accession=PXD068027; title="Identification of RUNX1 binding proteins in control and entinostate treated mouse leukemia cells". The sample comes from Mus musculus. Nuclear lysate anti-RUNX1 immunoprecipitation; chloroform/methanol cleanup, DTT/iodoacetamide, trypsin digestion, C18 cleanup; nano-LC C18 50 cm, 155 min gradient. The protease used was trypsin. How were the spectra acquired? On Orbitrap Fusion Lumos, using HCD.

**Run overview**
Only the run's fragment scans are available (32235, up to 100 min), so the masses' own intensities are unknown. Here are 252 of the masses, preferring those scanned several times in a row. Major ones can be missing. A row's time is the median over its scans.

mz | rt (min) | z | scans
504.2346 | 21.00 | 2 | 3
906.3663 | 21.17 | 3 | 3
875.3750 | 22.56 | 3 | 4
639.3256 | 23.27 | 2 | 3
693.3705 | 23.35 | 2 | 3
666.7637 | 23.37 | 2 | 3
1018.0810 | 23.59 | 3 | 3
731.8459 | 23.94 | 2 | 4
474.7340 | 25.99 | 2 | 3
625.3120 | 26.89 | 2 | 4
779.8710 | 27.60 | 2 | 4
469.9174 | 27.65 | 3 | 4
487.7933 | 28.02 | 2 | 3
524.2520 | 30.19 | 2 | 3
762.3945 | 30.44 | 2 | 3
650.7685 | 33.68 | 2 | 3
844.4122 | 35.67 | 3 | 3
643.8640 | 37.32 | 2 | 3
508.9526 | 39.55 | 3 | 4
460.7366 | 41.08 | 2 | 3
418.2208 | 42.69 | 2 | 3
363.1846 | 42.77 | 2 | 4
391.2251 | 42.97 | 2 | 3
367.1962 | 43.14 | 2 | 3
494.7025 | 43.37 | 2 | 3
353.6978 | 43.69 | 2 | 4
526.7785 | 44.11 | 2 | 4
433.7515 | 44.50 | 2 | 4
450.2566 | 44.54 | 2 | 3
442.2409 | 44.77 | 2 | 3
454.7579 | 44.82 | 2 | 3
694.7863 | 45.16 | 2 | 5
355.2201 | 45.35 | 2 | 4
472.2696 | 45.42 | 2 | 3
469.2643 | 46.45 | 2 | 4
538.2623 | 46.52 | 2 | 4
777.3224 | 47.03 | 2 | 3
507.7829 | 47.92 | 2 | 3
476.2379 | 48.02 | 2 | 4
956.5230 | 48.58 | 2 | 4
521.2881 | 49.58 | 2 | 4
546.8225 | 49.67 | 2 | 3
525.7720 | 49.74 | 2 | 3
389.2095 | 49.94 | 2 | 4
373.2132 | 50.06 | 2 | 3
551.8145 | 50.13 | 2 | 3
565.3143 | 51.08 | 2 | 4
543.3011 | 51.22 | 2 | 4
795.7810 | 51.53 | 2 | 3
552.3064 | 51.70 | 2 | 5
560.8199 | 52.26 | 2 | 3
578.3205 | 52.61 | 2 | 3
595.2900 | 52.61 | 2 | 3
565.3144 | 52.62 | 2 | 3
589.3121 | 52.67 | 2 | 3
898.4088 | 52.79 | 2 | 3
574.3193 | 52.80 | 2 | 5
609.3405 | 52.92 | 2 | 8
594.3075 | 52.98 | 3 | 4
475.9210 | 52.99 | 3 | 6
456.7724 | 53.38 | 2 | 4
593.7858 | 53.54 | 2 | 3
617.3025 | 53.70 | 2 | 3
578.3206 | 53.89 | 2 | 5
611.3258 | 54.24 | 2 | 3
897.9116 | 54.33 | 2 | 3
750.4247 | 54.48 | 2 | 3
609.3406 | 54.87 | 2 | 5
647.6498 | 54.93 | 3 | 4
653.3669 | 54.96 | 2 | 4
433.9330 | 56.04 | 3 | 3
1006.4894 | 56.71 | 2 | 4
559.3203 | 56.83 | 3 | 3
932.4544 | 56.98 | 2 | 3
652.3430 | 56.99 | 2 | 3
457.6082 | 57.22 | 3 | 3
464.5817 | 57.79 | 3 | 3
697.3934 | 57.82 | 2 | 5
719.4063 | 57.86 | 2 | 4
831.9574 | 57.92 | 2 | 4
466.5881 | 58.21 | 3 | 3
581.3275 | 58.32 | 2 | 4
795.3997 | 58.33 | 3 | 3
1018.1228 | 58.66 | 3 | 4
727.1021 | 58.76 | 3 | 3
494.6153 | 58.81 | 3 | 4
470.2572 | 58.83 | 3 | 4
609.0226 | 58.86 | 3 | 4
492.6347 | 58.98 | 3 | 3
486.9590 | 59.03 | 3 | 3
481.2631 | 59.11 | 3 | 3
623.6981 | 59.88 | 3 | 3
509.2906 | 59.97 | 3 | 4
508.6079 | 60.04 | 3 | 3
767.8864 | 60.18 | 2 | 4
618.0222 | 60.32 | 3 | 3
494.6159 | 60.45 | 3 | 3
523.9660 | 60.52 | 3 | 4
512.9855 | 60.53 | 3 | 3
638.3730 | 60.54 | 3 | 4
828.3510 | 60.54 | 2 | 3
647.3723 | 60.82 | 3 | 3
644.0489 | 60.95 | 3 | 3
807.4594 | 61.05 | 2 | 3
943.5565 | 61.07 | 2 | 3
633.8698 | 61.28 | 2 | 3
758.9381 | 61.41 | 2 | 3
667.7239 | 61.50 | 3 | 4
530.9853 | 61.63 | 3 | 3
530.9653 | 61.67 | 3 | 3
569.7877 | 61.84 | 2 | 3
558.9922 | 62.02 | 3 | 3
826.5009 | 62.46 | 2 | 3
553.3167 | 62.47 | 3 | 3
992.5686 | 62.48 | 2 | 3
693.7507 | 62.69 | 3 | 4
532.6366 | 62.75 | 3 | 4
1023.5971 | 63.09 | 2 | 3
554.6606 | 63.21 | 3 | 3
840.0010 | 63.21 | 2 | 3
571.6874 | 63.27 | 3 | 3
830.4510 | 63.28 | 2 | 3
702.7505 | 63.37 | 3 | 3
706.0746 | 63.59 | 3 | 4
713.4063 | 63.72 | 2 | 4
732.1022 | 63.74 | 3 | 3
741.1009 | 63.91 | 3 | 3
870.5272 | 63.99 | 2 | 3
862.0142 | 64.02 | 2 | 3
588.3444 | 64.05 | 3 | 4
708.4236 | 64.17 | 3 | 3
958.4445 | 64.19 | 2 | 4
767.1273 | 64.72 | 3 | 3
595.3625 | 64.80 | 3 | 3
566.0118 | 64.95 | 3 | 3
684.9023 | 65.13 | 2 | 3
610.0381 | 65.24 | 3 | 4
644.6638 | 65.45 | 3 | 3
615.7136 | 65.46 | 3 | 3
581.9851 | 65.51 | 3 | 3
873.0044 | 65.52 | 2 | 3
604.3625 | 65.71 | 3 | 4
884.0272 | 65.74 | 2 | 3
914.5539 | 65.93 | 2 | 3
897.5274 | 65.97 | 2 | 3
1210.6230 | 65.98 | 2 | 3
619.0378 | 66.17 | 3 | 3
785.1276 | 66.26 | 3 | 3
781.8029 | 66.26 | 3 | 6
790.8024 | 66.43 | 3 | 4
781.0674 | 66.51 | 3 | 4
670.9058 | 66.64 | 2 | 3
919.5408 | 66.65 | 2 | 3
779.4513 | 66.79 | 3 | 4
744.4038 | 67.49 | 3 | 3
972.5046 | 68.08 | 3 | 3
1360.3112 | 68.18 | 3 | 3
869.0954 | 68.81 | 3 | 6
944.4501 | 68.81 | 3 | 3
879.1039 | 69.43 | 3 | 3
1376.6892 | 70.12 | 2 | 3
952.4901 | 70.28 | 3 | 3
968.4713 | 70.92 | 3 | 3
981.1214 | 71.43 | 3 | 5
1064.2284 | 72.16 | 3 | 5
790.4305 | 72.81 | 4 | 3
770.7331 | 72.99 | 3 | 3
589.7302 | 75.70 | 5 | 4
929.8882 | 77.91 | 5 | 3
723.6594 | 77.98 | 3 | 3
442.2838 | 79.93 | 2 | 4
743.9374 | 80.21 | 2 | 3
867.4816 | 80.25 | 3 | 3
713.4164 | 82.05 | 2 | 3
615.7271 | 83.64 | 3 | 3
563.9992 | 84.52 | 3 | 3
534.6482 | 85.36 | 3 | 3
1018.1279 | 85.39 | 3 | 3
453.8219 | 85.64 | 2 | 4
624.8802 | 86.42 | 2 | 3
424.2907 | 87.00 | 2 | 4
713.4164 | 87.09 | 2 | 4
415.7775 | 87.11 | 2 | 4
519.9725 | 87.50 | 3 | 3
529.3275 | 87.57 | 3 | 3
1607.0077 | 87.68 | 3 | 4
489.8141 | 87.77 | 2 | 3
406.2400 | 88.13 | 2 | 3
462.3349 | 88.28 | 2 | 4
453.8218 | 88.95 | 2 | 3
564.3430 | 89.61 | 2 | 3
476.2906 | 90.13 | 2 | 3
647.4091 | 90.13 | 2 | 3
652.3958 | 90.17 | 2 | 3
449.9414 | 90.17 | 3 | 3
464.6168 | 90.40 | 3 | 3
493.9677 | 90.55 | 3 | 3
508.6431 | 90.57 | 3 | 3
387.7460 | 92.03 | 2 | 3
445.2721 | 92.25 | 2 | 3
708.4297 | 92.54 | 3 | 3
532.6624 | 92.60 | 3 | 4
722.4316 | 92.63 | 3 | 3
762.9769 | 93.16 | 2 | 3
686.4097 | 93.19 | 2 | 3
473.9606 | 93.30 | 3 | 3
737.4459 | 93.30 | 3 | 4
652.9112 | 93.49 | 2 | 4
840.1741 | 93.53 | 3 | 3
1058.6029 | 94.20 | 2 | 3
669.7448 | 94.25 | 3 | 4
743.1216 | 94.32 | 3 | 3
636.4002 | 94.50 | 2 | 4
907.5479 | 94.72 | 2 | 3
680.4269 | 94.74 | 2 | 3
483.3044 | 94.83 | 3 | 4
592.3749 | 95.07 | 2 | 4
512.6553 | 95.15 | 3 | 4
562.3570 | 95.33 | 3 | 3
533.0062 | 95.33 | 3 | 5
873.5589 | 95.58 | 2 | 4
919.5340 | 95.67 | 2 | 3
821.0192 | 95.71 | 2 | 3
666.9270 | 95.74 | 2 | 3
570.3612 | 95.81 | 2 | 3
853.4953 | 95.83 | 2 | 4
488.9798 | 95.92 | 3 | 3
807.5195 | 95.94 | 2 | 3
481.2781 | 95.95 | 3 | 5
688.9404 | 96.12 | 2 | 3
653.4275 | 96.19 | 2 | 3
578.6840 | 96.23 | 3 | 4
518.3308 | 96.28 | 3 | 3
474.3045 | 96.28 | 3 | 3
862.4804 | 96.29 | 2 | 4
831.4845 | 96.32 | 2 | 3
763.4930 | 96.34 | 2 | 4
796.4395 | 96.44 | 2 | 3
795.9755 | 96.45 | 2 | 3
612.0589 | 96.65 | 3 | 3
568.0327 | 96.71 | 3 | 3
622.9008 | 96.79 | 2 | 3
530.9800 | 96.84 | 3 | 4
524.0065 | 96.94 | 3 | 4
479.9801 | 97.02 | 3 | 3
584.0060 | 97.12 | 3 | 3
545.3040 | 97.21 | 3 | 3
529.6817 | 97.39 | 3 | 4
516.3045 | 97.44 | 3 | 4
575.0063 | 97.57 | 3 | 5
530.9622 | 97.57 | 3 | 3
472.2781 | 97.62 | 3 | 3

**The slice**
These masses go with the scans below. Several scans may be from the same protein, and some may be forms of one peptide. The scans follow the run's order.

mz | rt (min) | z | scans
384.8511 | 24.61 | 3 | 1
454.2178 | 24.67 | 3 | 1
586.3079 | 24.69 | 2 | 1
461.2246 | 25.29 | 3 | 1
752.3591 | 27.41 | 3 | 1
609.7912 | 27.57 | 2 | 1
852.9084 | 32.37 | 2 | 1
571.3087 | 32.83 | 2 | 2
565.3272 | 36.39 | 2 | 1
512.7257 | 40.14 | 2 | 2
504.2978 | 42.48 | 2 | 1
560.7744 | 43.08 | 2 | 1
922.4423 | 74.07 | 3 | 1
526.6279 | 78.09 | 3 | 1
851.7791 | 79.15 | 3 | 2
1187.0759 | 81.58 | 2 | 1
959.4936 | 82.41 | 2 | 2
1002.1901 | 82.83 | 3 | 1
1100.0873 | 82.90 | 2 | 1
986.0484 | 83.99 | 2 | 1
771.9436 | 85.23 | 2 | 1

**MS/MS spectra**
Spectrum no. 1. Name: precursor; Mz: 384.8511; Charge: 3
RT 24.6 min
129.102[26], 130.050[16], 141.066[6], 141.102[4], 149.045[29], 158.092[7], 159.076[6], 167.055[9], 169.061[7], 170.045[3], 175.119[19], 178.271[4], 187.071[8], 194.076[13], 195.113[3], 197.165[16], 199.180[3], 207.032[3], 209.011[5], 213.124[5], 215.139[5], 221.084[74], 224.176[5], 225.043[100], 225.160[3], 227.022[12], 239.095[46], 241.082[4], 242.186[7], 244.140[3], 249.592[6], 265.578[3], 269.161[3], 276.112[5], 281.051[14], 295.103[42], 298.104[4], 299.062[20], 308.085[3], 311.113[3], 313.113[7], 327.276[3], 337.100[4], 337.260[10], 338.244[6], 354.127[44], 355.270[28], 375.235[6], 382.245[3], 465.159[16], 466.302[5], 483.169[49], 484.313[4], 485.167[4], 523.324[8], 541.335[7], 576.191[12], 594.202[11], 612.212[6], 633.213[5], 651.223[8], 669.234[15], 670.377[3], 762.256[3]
Match: KLLESEEC[+45.9877]R
Estimated probability: 0.90
Also possible: none
Protein: Keratin, type II cytoskeletal 71 (Krt71, Q9R0H5) (or a close relative), a common contaminant
Fragment matches:
ion	m/z
y1-17	158.09
y1	175.12
b2-18	224.18
b2-17	225.16
b2	242.19
a3	327.28
b3-18	337.26
b3-17	338.24
b3	355.27
b4-18	466.30
b4	484.31
y5-18	651.22
y5	669.23

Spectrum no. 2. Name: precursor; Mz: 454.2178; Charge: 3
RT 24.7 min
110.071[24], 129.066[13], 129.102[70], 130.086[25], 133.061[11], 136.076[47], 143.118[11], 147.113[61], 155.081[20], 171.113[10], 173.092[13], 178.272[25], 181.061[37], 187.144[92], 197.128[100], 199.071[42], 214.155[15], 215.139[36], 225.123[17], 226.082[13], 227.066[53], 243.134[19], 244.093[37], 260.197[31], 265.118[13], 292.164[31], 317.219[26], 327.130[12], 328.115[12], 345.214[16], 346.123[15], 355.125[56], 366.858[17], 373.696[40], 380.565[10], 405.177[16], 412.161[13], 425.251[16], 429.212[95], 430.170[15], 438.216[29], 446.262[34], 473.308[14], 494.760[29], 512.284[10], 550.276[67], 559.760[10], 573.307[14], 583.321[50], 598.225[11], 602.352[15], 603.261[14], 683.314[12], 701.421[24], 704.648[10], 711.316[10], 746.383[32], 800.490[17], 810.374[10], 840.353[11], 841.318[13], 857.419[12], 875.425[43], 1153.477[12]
Match: EDQIEYHEGLK
Estimated probability: 0.99
Also possible: none
Protein: Dedicator of cytokinesis protein 11 (Dock11, A2AF47)
Fragment matches:
ion	m/z
H immonium	110.07
y1-18	129.10
y1-17	130.09
Y immonium	136.08
internal-GL-28	143.12
y1	147.11
internal-GL	171.11
internal-IE-28	215.14
internal-IE-18	225.12
b2-18	227.07
internal-IE	243.13
internal-DQ	244.09
y2	260.20
y5^2	292.16
y3	317.22
b3-18	355.13
y6^2	373.70
internal-EYH-18	412.16
y7-18^2	429.21
internal-EYH	430.17
y7^2	438.22
y4	446.26
y8^2	494.76
y9-17^2	550.28
y5	583.32
y6	746.38
y7-18	857.42
y7	875.43

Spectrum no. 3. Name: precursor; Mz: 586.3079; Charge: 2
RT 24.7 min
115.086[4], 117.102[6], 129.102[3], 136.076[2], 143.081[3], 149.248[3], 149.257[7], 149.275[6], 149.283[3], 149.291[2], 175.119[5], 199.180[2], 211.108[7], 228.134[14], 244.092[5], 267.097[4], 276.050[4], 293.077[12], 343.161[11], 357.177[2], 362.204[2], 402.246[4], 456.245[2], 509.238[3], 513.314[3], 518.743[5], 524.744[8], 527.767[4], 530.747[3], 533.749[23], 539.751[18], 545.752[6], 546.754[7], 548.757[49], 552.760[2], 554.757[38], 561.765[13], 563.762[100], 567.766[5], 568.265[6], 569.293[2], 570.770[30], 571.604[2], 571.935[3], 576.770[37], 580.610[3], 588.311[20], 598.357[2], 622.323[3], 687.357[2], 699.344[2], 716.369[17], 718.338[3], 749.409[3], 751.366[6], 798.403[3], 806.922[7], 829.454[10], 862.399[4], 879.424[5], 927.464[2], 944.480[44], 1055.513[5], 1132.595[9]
Match: VQDLQGEGGIR
Estimated probability: 0.99
Also possible: none
Protein: Zinc finger protein Helios (Ikzf2, P81183)
Fragment matches:
ion	m/z
y1	175.12
b2-17	211.11
b2	228.13
internal-GEG	244.09
b3	343.16
internal-QDL	357.18
y4	402.25
b4	456.25
y10-18^2	527.77
y6	588.31
y7-17	699.34
y7	716.37
y8	829.45
y9	944.48
y10-17	1055.51

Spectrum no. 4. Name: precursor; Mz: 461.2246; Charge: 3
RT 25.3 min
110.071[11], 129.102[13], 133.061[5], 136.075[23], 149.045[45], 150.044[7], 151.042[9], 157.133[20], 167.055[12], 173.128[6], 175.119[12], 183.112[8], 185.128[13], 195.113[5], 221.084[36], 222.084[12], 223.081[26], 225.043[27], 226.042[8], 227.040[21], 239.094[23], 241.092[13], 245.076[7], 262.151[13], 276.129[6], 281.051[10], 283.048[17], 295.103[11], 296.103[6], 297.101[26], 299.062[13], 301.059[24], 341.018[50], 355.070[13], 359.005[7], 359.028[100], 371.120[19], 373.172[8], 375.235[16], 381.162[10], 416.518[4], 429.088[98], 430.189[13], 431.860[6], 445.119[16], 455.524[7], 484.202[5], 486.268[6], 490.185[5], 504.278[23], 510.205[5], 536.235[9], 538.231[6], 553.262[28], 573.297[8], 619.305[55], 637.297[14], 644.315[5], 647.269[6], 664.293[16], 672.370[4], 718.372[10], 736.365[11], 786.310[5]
Match: KEDYQVDELSR
Estimated probability: 0.99
Also possible: none
Protein: Condensin-2 complex subunit D3 (Ncapd3, Q6ZQK0)
Fragment matches:
ion	m/z
Y immonium	136.08
y1	175.12
y2	262.15
b3	373.17
y3	375.24
y4-18	486.27
y4	504.28
b4	536.24
y5	619.31
b5-17	647.27
b5	664.29
y6	718.37

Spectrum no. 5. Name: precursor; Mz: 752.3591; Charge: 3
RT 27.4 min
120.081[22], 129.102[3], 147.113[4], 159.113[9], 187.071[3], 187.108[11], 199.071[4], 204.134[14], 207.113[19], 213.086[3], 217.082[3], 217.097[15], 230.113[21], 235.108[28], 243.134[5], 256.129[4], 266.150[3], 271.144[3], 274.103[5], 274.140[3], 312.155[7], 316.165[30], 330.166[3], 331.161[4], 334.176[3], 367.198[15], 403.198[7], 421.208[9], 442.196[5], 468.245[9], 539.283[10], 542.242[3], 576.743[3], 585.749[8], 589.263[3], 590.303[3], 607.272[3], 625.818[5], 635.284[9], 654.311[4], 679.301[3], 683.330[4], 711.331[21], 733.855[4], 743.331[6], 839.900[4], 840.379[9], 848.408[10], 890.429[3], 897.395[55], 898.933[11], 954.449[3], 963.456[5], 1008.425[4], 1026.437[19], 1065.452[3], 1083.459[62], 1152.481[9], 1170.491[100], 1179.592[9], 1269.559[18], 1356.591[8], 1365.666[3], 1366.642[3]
Match: ESLETGSSVDAPPRPYHTTPN
Estimated probability: 0.90
Also possible: none
Protein: Extended synaptotagmin-1 (Esyt1, Q3U7R1)
Fragment matches:
ion	m/z
b2-18	199.07
y2-17	213.09
b2	217.08
y2	230.11
b3-18	312.16
b3	330.17
y3	331.16
b5-18	542.24
y10^2	590.30
y11^2	625.82
y12^2	683.33
y16-17^2	839.90
y16^2	848.41
y17^2	898.93
b18-17^2	954.45
y18^2	963.46
y10	1179.59
y12	1365.67

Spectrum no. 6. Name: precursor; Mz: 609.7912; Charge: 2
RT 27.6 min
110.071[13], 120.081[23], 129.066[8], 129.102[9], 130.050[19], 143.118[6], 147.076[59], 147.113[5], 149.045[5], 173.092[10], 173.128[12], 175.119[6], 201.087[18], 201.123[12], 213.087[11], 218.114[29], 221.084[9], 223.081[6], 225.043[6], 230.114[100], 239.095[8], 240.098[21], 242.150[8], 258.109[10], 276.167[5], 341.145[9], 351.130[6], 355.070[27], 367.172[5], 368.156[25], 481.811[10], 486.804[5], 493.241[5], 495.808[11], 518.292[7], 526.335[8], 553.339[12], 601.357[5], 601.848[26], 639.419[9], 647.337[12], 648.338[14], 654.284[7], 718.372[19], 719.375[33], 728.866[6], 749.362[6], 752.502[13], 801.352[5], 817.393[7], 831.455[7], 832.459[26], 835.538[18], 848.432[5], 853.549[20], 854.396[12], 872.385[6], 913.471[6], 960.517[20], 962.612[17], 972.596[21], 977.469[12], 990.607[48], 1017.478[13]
Match: QQTNPSPTFAQ
Estimated probability: 0.75
Also possible: none of these (prob. 0.25)
Protein: Methylcytosine dioxygenase TET1 (Tet1, Q3URK3), if the peptide is right
Fragment matches:
ion	m/z
F immonium	120.08
y1-18	129.07
y1-17	130.05
y1	147.08
y2-17	201.09
y2	218.11
b2-17	240.10
b3-17	341.15
b8	854.40

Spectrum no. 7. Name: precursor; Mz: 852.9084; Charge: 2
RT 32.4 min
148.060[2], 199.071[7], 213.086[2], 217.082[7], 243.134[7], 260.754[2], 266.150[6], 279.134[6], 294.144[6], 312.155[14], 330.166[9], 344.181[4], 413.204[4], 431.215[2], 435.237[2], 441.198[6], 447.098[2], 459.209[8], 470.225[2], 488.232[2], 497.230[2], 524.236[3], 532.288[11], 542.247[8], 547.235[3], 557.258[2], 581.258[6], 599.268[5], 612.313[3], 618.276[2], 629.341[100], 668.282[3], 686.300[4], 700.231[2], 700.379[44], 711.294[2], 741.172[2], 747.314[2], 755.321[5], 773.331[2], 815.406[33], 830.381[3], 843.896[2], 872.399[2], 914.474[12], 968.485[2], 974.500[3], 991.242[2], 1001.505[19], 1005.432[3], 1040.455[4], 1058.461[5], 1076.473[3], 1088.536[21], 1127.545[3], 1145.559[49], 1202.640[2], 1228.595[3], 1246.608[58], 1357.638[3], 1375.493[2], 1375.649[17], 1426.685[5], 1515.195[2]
Relative to scan 5, the neutral mass is about 550.25 Da lighter. The peaks in common include that scan's b2 and b3. Moved by the same mass: that scan's y10 to 629.34 (y5 here), y12 to 815.41 (y7 here).
Match: ESLETGSSVDAPPRPY
Estimated probability: 0.99
Also possible: none
Protein: Extended synaptotagmin-1 (Esyt1, Q3U7R1)
Fragment matches:
ion	m/z
b2-18	199.07
b2	217.08
internal-LE	243.13
internal-APP	266.15
y2	279.13
b3-18	312.16
b3	330.17
internal-LET	344.18
a4	431.22
y3	435.24
b4-18	441.20
b4	459.21
y4	532.29
b5-18	542.25
b6-18	599.27
y5-17	612.31
y5	629.34
b7-18	686.30
y6	700.38
b8-18	773.33
y7	815.41
p-18^2	843.90
b9-18	872.40
y8	914.47
y9	1001.51
b10	1005.43
b11-18	1058.46
b11	1076.47
y10	1088.54
y11-18	1127.55
y11	1145.56
y12-18	1228.60
y12	1246.61
y13-18	1357.64
y13	1375.65
b14	1426.69

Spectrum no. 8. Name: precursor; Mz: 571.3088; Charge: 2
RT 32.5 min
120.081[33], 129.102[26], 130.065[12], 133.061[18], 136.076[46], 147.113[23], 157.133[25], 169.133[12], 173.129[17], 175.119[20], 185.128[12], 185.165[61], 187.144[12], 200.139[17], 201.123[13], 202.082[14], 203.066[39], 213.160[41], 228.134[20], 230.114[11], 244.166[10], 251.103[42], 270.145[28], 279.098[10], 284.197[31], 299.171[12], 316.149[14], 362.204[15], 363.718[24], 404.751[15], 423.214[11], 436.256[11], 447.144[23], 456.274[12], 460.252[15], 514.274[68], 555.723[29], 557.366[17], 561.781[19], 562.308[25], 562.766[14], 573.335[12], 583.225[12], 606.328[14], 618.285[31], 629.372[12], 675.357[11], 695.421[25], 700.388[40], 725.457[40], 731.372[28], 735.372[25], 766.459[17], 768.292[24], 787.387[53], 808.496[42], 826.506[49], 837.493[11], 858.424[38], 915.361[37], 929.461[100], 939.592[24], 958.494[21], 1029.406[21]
Match: VLAASWPQNR
Estimated probability: 0.98
Also possible: none
Protein: DNA repair protein complementing XP-C cells homolog (Xpc, P51612)
Fragment matches:
ion	m/z
y1	175.12
a2	185.17
b2	213.16
internal-AAS	230.11
b3	284.20
y4	514.27
p-18^2	562.31
y6	787.39
y7	858.42
y8	929.46

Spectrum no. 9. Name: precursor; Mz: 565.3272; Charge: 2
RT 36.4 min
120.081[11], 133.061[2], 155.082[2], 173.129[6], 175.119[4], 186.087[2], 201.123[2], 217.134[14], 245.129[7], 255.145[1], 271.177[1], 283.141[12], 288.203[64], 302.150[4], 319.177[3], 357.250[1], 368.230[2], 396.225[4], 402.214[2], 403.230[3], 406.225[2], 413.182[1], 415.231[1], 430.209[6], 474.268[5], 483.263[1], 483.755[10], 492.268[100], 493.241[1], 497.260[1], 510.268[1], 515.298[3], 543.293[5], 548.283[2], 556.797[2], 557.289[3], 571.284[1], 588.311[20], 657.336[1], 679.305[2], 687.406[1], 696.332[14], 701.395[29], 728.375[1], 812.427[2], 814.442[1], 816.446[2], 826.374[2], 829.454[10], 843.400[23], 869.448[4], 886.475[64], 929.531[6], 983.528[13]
Match: TVLEEQGLLK
Estimated probability: 0.90
Also possible: none
Protein: Condensin-2 complex subunit D3 (Ncapd3, Q6ZQK0)
Fragment matches:
ion	m/z
a2	173.13
b2	201.12
y6	687.41
y7	816.45
y8	929.53

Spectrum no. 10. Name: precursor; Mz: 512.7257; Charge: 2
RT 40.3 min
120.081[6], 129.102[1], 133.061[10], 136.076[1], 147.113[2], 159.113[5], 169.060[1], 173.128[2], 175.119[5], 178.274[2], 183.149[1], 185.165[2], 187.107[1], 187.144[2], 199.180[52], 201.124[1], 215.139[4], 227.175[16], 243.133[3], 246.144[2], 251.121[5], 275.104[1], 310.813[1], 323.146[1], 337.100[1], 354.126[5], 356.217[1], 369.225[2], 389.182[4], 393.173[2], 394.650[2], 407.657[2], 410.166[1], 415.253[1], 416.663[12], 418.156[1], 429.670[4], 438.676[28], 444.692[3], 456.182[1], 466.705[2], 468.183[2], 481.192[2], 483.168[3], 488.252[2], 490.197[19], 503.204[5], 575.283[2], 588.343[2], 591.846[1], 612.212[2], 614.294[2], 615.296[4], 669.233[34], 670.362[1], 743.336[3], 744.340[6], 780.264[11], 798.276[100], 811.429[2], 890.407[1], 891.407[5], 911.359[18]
Compared with scan 1, this peptide measures about 128.09 Da lighter. Shared peaks include scan 1's y1 and y5. Moved by the same mass: scan 1's b3 to 227.18 (b2 here), b4 to 356.22 (b3 here).
Match: LLESEEC[+45.9877]R
Estimated probability: 0.90
Also possible: none
Protein: Keratin, type II cytoskeletal 71 (Krt71, Q9R0H5) (or a close relative), a common contaminant
Fragment matches:
ion	m/z
y1	175.12
a2	199.18
internal-LE-28	215.14
b2	227.18
internal-LE	243.13
b3	356.22
y7^2	456.18
y5	669.23
y6-18	780.26
y6	798.28
y7	911.36

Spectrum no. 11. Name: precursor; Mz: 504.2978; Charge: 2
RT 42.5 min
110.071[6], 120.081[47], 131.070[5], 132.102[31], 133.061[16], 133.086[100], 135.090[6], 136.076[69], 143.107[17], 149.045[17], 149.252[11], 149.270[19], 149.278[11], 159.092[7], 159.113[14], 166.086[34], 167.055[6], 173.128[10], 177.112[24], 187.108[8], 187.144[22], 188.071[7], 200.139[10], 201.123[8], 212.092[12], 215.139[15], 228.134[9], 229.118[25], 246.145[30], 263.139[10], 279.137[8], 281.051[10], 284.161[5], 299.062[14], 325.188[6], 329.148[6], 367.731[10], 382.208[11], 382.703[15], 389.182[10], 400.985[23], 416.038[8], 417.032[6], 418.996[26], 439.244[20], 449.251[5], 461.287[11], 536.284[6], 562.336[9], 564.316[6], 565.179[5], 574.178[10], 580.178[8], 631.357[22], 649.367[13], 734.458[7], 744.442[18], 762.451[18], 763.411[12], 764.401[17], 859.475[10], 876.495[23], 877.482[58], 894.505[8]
Match: LPLHTSINL
Estimated probability: 0.99
Also possible: none
Protein: Kinesin-like protein KIF11 (Kif11, Q6P9P6)
Fragment matches:
ion	m/z
H immonium	110.07
y1	132.10
y2-18	228.13
y2-17	229.12
y2	246.15
b6^2	325.19
y8-17^2	439.24
internal-PLHT	449.25
b4	461.29
internal-PLHTS	536.28
b5	562.34
b6-18	631.36
b6	649.37
a7	734.46
b7-18	744.44
b7	762.45
b8-17	859.48
b8	876.50
y8-17	877.48
y8	894.51

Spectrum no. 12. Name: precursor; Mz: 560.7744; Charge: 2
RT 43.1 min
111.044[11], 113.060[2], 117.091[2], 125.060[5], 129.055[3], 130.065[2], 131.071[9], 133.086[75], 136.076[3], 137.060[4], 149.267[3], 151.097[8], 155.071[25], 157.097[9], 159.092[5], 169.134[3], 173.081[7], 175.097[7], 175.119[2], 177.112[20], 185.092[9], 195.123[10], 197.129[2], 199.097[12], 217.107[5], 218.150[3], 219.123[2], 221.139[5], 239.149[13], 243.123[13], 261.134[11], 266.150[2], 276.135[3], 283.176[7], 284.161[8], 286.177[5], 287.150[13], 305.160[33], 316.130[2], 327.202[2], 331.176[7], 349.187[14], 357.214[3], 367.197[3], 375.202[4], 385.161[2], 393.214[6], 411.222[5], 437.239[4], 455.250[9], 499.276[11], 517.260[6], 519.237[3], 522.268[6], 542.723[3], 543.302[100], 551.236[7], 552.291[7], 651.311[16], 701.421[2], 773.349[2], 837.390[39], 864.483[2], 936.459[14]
Match: SPVWEEAFR
Estimated probability: 0.99
Also possible: none
Protein: Extended synaptotagmin-1 (Esyt1, Q3U7R1)
Fragment matches:
ion	m/z
a2	157.10
W immonium	159.09
y1	175.12
b2	185.09
b3-18	266.15
b3	284.16
y2-17	305.16
y8^2	517.26
y4	522.27
y5	651.31
y6	837.39
y7	936.46

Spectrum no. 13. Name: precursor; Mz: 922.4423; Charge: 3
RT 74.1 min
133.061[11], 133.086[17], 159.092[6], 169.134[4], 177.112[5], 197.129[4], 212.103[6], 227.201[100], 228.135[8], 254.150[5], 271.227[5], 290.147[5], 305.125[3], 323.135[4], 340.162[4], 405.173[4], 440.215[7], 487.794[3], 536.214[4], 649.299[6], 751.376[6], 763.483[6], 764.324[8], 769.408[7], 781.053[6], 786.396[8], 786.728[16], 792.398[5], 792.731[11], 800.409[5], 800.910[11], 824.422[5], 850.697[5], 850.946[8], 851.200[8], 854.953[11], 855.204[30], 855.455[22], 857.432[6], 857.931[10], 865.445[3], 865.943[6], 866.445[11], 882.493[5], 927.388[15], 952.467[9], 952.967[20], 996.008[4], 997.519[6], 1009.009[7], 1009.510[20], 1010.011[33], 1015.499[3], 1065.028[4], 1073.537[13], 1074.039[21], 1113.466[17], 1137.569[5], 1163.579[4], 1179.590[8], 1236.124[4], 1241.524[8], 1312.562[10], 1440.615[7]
Match: VQLDLAEIDLSQGAAQWYDLMDDR
Estimated probability: 0.99
Also possible: none
Protein: Extended synaptotagmin-1 (Esyt1, Q3U7R1)
Fragment matches:
ion	m/z
W immonium	159.09
b2	228.14
y2	290.15
y3	405.17
y4	536.21
y5	649.30
y6	764.32
b7	769.41
b8	882.49
y7	927.39
b9	997.52
y8	1113.47
y9	1241.52
y10	1312.56
y12	1440.62

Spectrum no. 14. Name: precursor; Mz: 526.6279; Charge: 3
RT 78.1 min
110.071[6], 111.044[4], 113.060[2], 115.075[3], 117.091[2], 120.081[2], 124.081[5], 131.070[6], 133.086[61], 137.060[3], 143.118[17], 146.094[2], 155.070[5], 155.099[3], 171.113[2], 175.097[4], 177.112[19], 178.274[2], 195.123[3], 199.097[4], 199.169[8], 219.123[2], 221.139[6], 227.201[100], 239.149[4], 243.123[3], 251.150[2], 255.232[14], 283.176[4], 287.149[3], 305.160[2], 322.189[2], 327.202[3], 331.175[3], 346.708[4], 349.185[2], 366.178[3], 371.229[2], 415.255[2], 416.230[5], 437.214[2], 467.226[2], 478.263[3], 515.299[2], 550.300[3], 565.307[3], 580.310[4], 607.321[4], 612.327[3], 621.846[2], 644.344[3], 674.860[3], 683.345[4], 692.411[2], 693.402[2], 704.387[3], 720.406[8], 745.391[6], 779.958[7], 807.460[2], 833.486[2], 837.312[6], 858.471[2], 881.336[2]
Match: GLALHDILTEVHLF
Estimated probability: 0.98
Also possible: none
Protein: Replication factor C subunit 5 (Rfc5, Q9D0F6)
Fragment matches:
ion	m/z
H immonium	110.07
F immonium	120.08
a2	143.12
b2	171.11
y3	416.23
y4	515.30
b6	607.32
y10^2	612.33
y5	644.34
a7	692.41
y12^2	704.39
b7	720.41
y6	745.39
b8	833.49
y7	858.47

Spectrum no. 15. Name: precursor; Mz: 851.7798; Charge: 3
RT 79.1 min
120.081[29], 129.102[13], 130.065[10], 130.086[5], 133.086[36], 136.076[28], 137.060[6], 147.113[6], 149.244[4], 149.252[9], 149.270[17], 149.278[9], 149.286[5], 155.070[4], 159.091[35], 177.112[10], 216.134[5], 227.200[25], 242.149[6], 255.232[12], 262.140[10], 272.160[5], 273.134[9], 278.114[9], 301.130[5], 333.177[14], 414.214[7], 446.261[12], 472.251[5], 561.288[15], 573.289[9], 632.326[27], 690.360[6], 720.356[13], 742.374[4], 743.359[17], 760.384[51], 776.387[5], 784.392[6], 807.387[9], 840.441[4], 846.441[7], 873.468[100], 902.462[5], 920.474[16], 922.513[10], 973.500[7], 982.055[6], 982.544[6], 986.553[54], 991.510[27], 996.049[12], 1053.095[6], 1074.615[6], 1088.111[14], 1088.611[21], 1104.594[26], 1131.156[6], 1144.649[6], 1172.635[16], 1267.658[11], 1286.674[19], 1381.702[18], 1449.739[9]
Match: SKDELFSIALYNWLIQADLADK
Estimated probability: 0.99
Also possible: none
Protein: Nuclear pore complex protein Nup155 (Nup155, Q99P88)
Fragment matches:
ion	m/z
F immonium	120.08
y1-18	129.10
y1-17	130.09
Y immonium	136.08
y1	147.11
W immonium	159.09
b2	216.13
internal-IQ	242.15
y2	262.14
internal-SIA	272.16
internal-NW-28	273.13
internal-YN	278.11
internal-NW	301.13
y3	333.18
internal-NWL	414.21
y4	446.26
y5	561.29
b5	573.29
y6	632.33
b6	720.36
y7-18	742.37
y7-17	743.36
y7	760.38
b13^2	784.39
b7	807.39
y8	873.47
b8-18	902.46
b8	920.47
b9-18	973.50
y9	986.55
b9	991.51
b10	1104.59
y10	1172.64
b11	1267.66
y11	1286.67
b12	1381.70
y12	1449.74

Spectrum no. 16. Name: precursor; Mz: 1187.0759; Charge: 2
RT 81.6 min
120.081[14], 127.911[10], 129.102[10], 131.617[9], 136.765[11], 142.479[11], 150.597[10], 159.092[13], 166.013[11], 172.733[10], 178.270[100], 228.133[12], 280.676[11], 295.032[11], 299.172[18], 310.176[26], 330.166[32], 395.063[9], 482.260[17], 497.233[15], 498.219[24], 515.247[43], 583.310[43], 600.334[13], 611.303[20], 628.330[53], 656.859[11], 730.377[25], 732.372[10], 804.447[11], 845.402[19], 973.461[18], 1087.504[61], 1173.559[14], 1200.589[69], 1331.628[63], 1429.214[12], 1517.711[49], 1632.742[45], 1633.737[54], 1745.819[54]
Match: TDIANILDWMLNQDFTTAYK
Estimated probability: 0.99
Also possible: none
Protein: Replication factor C subunit 5 (Rfc5, Q9D0F6)
Fragment matches:
ion	m/z
F immonium	120.08
y1-18	129.10
W immonium	159.09
internal-NI	228.13
internal-IAN	299.17
y2	310.18
b3	330.17
y4	482.26
b5-18	497.23
b5-17	498.22
b5	515.25
y5	583.31
a6	600.33
b6-17	611.30
b6	628.33
y6	730.38
y7	845.40
y8	973.46
y9	1087.50
b10	1173.56
y10	1200.59
y11	1331.63
y12	1517.71
y13	1632.74
y13 13C	1633.74
y14	1745.82

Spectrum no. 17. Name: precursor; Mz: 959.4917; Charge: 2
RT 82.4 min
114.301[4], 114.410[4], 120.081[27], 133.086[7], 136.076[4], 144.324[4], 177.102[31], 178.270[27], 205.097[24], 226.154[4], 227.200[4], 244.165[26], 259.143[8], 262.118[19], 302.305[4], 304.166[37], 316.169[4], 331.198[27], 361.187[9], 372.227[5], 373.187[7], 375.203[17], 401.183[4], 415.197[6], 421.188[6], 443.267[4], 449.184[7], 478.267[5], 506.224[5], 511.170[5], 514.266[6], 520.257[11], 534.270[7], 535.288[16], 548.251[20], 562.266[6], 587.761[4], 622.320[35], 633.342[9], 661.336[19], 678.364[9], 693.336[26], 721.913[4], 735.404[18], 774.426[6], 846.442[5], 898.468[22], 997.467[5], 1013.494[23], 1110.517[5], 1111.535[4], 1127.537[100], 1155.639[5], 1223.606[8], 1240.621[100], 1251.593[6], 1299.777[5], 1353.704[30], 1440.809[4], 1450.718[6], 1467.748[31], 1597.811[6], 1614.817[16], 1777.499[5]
Match: GFVFNLINDYISGFSPK
Estimated probability: 0.99
Also possible: none
Protein: Dedicator of cytokinesis protein 11 (Dock11, A2AF47)
Fragment matches:
ion	m/z
F immonium	120.08
Y immonium	136.08
a2	177.10
b2	205.10
y2-18	226.15
y2	244.17
internal-FN	262.12
b3	304.17
y3	331.20
internal-VFN	361.19
internal-FNL	375.20
y4	478.27
internal-INDY	506.22
y5	535.29
b5-17	548.25
y6	622.32
b6-17	661.34
b6	678.36
y7	735.40
b7-17	774.43
y8	898.47
y9	1013.49
y10-17	1110.52
y10	1127.54
y11	1240.62
y12	1353.70
y13-17	1450.72
y13	1467.75
y14	1614.82

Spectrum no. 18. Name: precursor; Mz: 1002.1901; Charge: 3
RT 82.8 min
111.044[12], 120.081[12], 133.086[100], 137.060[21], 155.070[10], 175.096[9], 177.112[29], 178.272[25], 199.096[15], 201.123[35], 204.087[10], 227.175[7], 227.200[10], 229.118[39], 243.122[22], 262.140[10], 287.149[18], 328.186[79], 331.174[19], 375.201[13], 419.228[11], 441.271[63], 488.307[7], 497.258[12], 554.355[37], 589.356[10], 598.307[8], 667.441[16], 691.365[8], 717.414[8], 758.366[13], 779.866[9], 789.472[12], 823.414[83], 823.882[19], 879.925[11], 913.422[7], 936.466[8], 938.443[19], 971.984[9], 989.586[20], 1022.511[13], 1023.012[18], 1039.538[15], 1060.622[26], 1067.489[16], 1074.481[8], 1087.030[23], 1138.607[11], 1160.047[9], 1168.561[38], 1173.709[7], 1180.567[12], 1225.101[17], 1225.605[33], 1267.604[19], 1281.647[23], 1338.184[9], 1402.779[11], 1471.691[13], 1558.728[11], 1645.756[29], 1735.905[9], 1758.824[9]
Match: VAQATGETPIAVMGEFNDLASLSLTLLDK
Estimated probability: 0.90
Also possible: none
Protein: DNA-binding protein RFX2 (Rfx2, P48379)
Fragment matches:
ion	m/z
F immonium	120.08
y2	262.14
y4	488.31
y5	589.36
b8	758.37
y7	789.47
y9	989.59
b11-17	1022.51
b11	1039.54
y10	1060.62
b12	1138.61
y11	1173.71
y13	1402.78
y16	1735.91

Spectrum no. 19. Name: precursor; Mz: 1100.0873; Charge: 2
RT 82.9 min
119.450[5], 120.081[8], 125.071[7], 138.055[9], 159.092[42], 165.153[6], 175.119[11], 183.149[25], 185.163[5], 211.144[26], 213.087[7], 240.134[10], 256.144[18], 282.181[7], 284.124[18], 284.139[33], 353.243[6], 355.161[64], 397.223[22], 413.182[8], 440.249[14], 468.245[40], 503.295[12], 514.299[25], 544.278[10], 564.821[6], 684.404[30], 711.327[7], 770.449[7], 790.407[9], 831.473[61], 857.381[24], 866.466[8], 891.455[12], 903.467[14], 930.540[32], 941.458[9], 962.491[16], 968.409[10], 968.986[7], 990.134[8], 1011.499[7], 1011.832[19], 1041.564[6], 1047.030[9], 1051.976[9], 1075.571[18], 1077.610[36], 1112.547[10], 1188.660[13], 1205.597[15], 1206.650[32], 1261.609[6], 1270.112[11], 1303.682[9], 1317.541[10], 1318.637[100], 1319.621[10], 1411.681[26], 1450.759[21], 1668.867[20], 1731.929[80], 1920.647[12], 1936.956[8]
Match: DPAALPALFDLLATATDSQIR
Estimated probability: 0.99
Also possible: none
Protein: Importin-4 (Ipo4, Q8VI75)
Fragment matches:
ion	m/z
F immonium	120.08
y1	175.12
b2	213.09
internal-PAA	240.13
internal-ALP	282.18
b3	284.12
b4	355.16
a5	440.25
b5	468.25
y4	503.30
internal-PALFD	544.28
y7	790.41
y16^2	866.47
y8	891.46
y9	962.49
y10	1075.57
y11	1188.66
y12	1303.68
y13	1450.76
y16	1731.93

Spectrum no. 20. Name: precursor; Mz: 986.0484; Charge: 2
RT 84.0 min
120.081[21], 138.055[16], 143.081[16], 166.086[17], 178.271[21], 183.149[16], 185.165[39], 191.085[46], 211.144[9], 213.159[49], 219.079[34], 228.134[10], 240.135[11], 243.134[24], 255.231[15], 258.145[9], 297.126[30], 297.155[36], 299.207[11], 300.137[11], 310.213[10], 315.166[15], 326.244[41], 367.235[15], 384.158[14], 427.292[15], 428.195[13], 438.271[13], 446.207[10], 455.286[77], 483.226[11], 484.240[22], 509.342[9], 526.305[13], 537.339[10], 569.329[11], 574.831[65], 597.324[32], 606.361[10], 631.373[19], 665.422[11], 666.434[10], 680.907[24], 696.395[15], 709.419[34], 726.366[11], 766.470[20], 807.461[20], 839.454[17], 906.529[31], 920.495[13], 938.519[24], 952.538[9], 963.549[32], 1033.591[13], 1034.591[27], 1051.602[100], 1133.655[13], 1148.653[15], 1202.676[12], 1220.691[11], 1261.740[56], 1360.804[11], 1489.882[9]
Match: VILEPLTGDLPIVGAVSMF
Estimated probability: 0.99
Also possible: none
Protein: Extended synaptotagmin-1 (Esyt1, Q3U7R1)
Fragment matches:
ion	m/z
F immonium	120.08
y1	166.09
internal-PL-28	183.15
a2	185.17
internal-SM-28	191.09
internal-PL	211.14
b2	213.16
internal-SM	219.08
internal-VGA	228.13
internal-AVS-18	240.14
internal-LE	243.13
internal-AVS	258.15
y2	297.13
internal-PIV	310.21
internal-GAVS	315.17
b3	326.24
internal-PIVG	367.24
y3	384.16
a4	427.29
internal-PIVGA	438.27
b4	455.29
y4	483.23
internal-PLTGD	484.24
internal-PIVGAV	537.34
internal-PLTGDL	597.32
b6	665.42
b7	766.47
y9	920.50
b9	938.52
b10	1051.60
b11	1148.65
b12	1261.74
b13	1360.80

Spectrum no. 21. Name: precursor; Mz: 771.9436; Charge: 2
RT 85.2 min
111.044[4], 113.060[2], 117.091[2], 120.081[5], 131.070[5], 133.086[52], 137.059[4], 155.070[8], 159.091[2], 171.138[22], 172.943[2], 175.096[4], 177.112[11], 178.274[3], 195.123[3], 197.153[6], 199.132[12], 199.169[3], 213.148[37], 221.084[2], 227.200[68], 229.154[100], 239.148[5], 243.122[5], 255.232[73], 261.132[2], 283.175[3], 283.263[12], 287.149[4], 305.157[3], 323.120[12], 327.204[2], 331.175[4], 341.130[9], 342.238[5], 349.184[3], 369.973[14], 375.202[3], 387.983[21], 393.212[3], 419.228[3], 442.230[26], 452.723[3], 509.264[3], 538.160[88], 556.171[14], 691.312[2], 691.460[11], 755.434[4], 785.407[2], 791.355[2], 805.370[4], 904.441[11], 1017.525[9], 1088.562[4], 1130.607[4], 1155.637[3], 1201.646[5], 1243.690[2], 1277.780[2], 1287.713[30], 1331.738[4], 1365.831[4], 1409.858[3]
Match: LEDTAFQVLLALPL
Estimated probability: 0.85
Also possible: none of these (prob. 0.15)
Protein: Leucine-rich PPR motif-containing protein, mitochondrial (Lrpprc, Q6PB66)
Fragment matches:
ion	m/z
F immonium	120.08
y2	229.15
y3	342.24
b7	805.37
b8	904.44
b9	1017.53
b10	1130.61
b11	1201.65

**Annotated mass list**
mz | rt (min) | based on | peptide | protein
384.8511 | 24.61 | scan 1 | KLLESEEC[+45.9877]R | Krt71 (or a close relative), a contaminant
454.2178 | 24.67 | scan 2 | EDQIEYHEGLK | Dock11
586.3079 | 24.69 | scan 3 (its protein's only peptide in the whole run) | VQDLQGEGGIR | Ikzf2 (rests on one peptide)
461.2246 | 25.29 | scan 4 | KEDYQVDELSR | Ncapd3
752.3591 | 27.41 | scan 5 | ESLETGSSVDAPPRPYHTTPN | Esyt1
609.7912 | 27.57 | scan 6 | QQTNPSPTFAQ (uncertain) | Tet1, if the peptide is right
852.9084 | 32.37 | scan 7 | ESLETGSSVDAPPRPY | Esyt1
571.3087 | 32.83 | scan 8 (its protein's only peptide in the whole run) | VLAASWPQNR | Xpc (rests on one peptide)
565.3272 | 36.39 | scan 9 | TVLEEQGLLK | Ncapd3
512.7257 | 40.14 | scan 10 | LLESEEC[+45.9877]R | Krt71 (or a close relative), a contaminant
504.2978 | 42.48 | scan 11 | LPLHTSINL | Kif11
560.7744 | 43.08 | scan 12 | SPVWEEAFR | Esyt1
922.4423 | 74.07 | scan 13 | VQLDLAEIDLSQGAAQWYDLMDDR | Esyt1
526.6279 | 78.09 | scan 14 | GLALHDILTEVHLF | Rfc5
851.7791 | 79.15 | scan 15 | SKDELFSIALYNWLIQADLADK | Nup155
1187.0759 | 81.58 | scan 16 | TDIANILDWMLNQDFTTAYK | Rfc5
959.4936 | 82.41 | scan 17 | GFVFNLINDYISGFSPK | Dock11
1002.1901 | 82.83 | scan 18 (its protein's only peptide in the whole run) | VAQATGETPIAVMGEFNDLASLSLTLLDK | Rfx2 (rests on one peptide)
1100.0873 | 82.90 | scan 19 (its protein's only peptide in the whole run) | DPAALPALFDLLATATDSQIR | Ipo4 (rests on one peptide)
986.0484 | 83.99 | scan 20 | VILEPLTGDLPIVGAVSMF | Esyt1
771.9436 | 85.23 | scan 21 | LEDTAFQVLLALPL | Lrpprc

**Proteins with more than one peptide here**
- Scans 1 and 10: 2 peptides of Keratin, type II cytoskeletal 71 (Krt71, Q9R0H5), a common contaminant. These scans cover residues 435-443 of its 524 residues.
- Scans 2 and 17: 2 peptides of Dedicator of cytokinesis protein 11 (Dock11, A2AF47). These scans cover residues 1041-1057 and 2007-2017 of its 2073 residues.
- Scans 4 and 9: 2 peptides of Condensin-2 complex subunit D3 (Ncapd3, Q6ZQK0). These scans cover residues 184-194 and 807-816 of its 1506 residues.
- Scans 5, 7, 12, 13 and 20: 5 peptides of Extended synaptotagmin-1 (Esyt1, Q3U7R1). These scans cover residues 235-253, 512-520, 607-627 and 1064-1087 of its 1092 residues.
- Scans 14 and 16: 2 peptides of Replication factor C subunit 5 (Rfc5, Q9D0F6). These scans cover residues 244-263 and 273-286 of its 339 residues.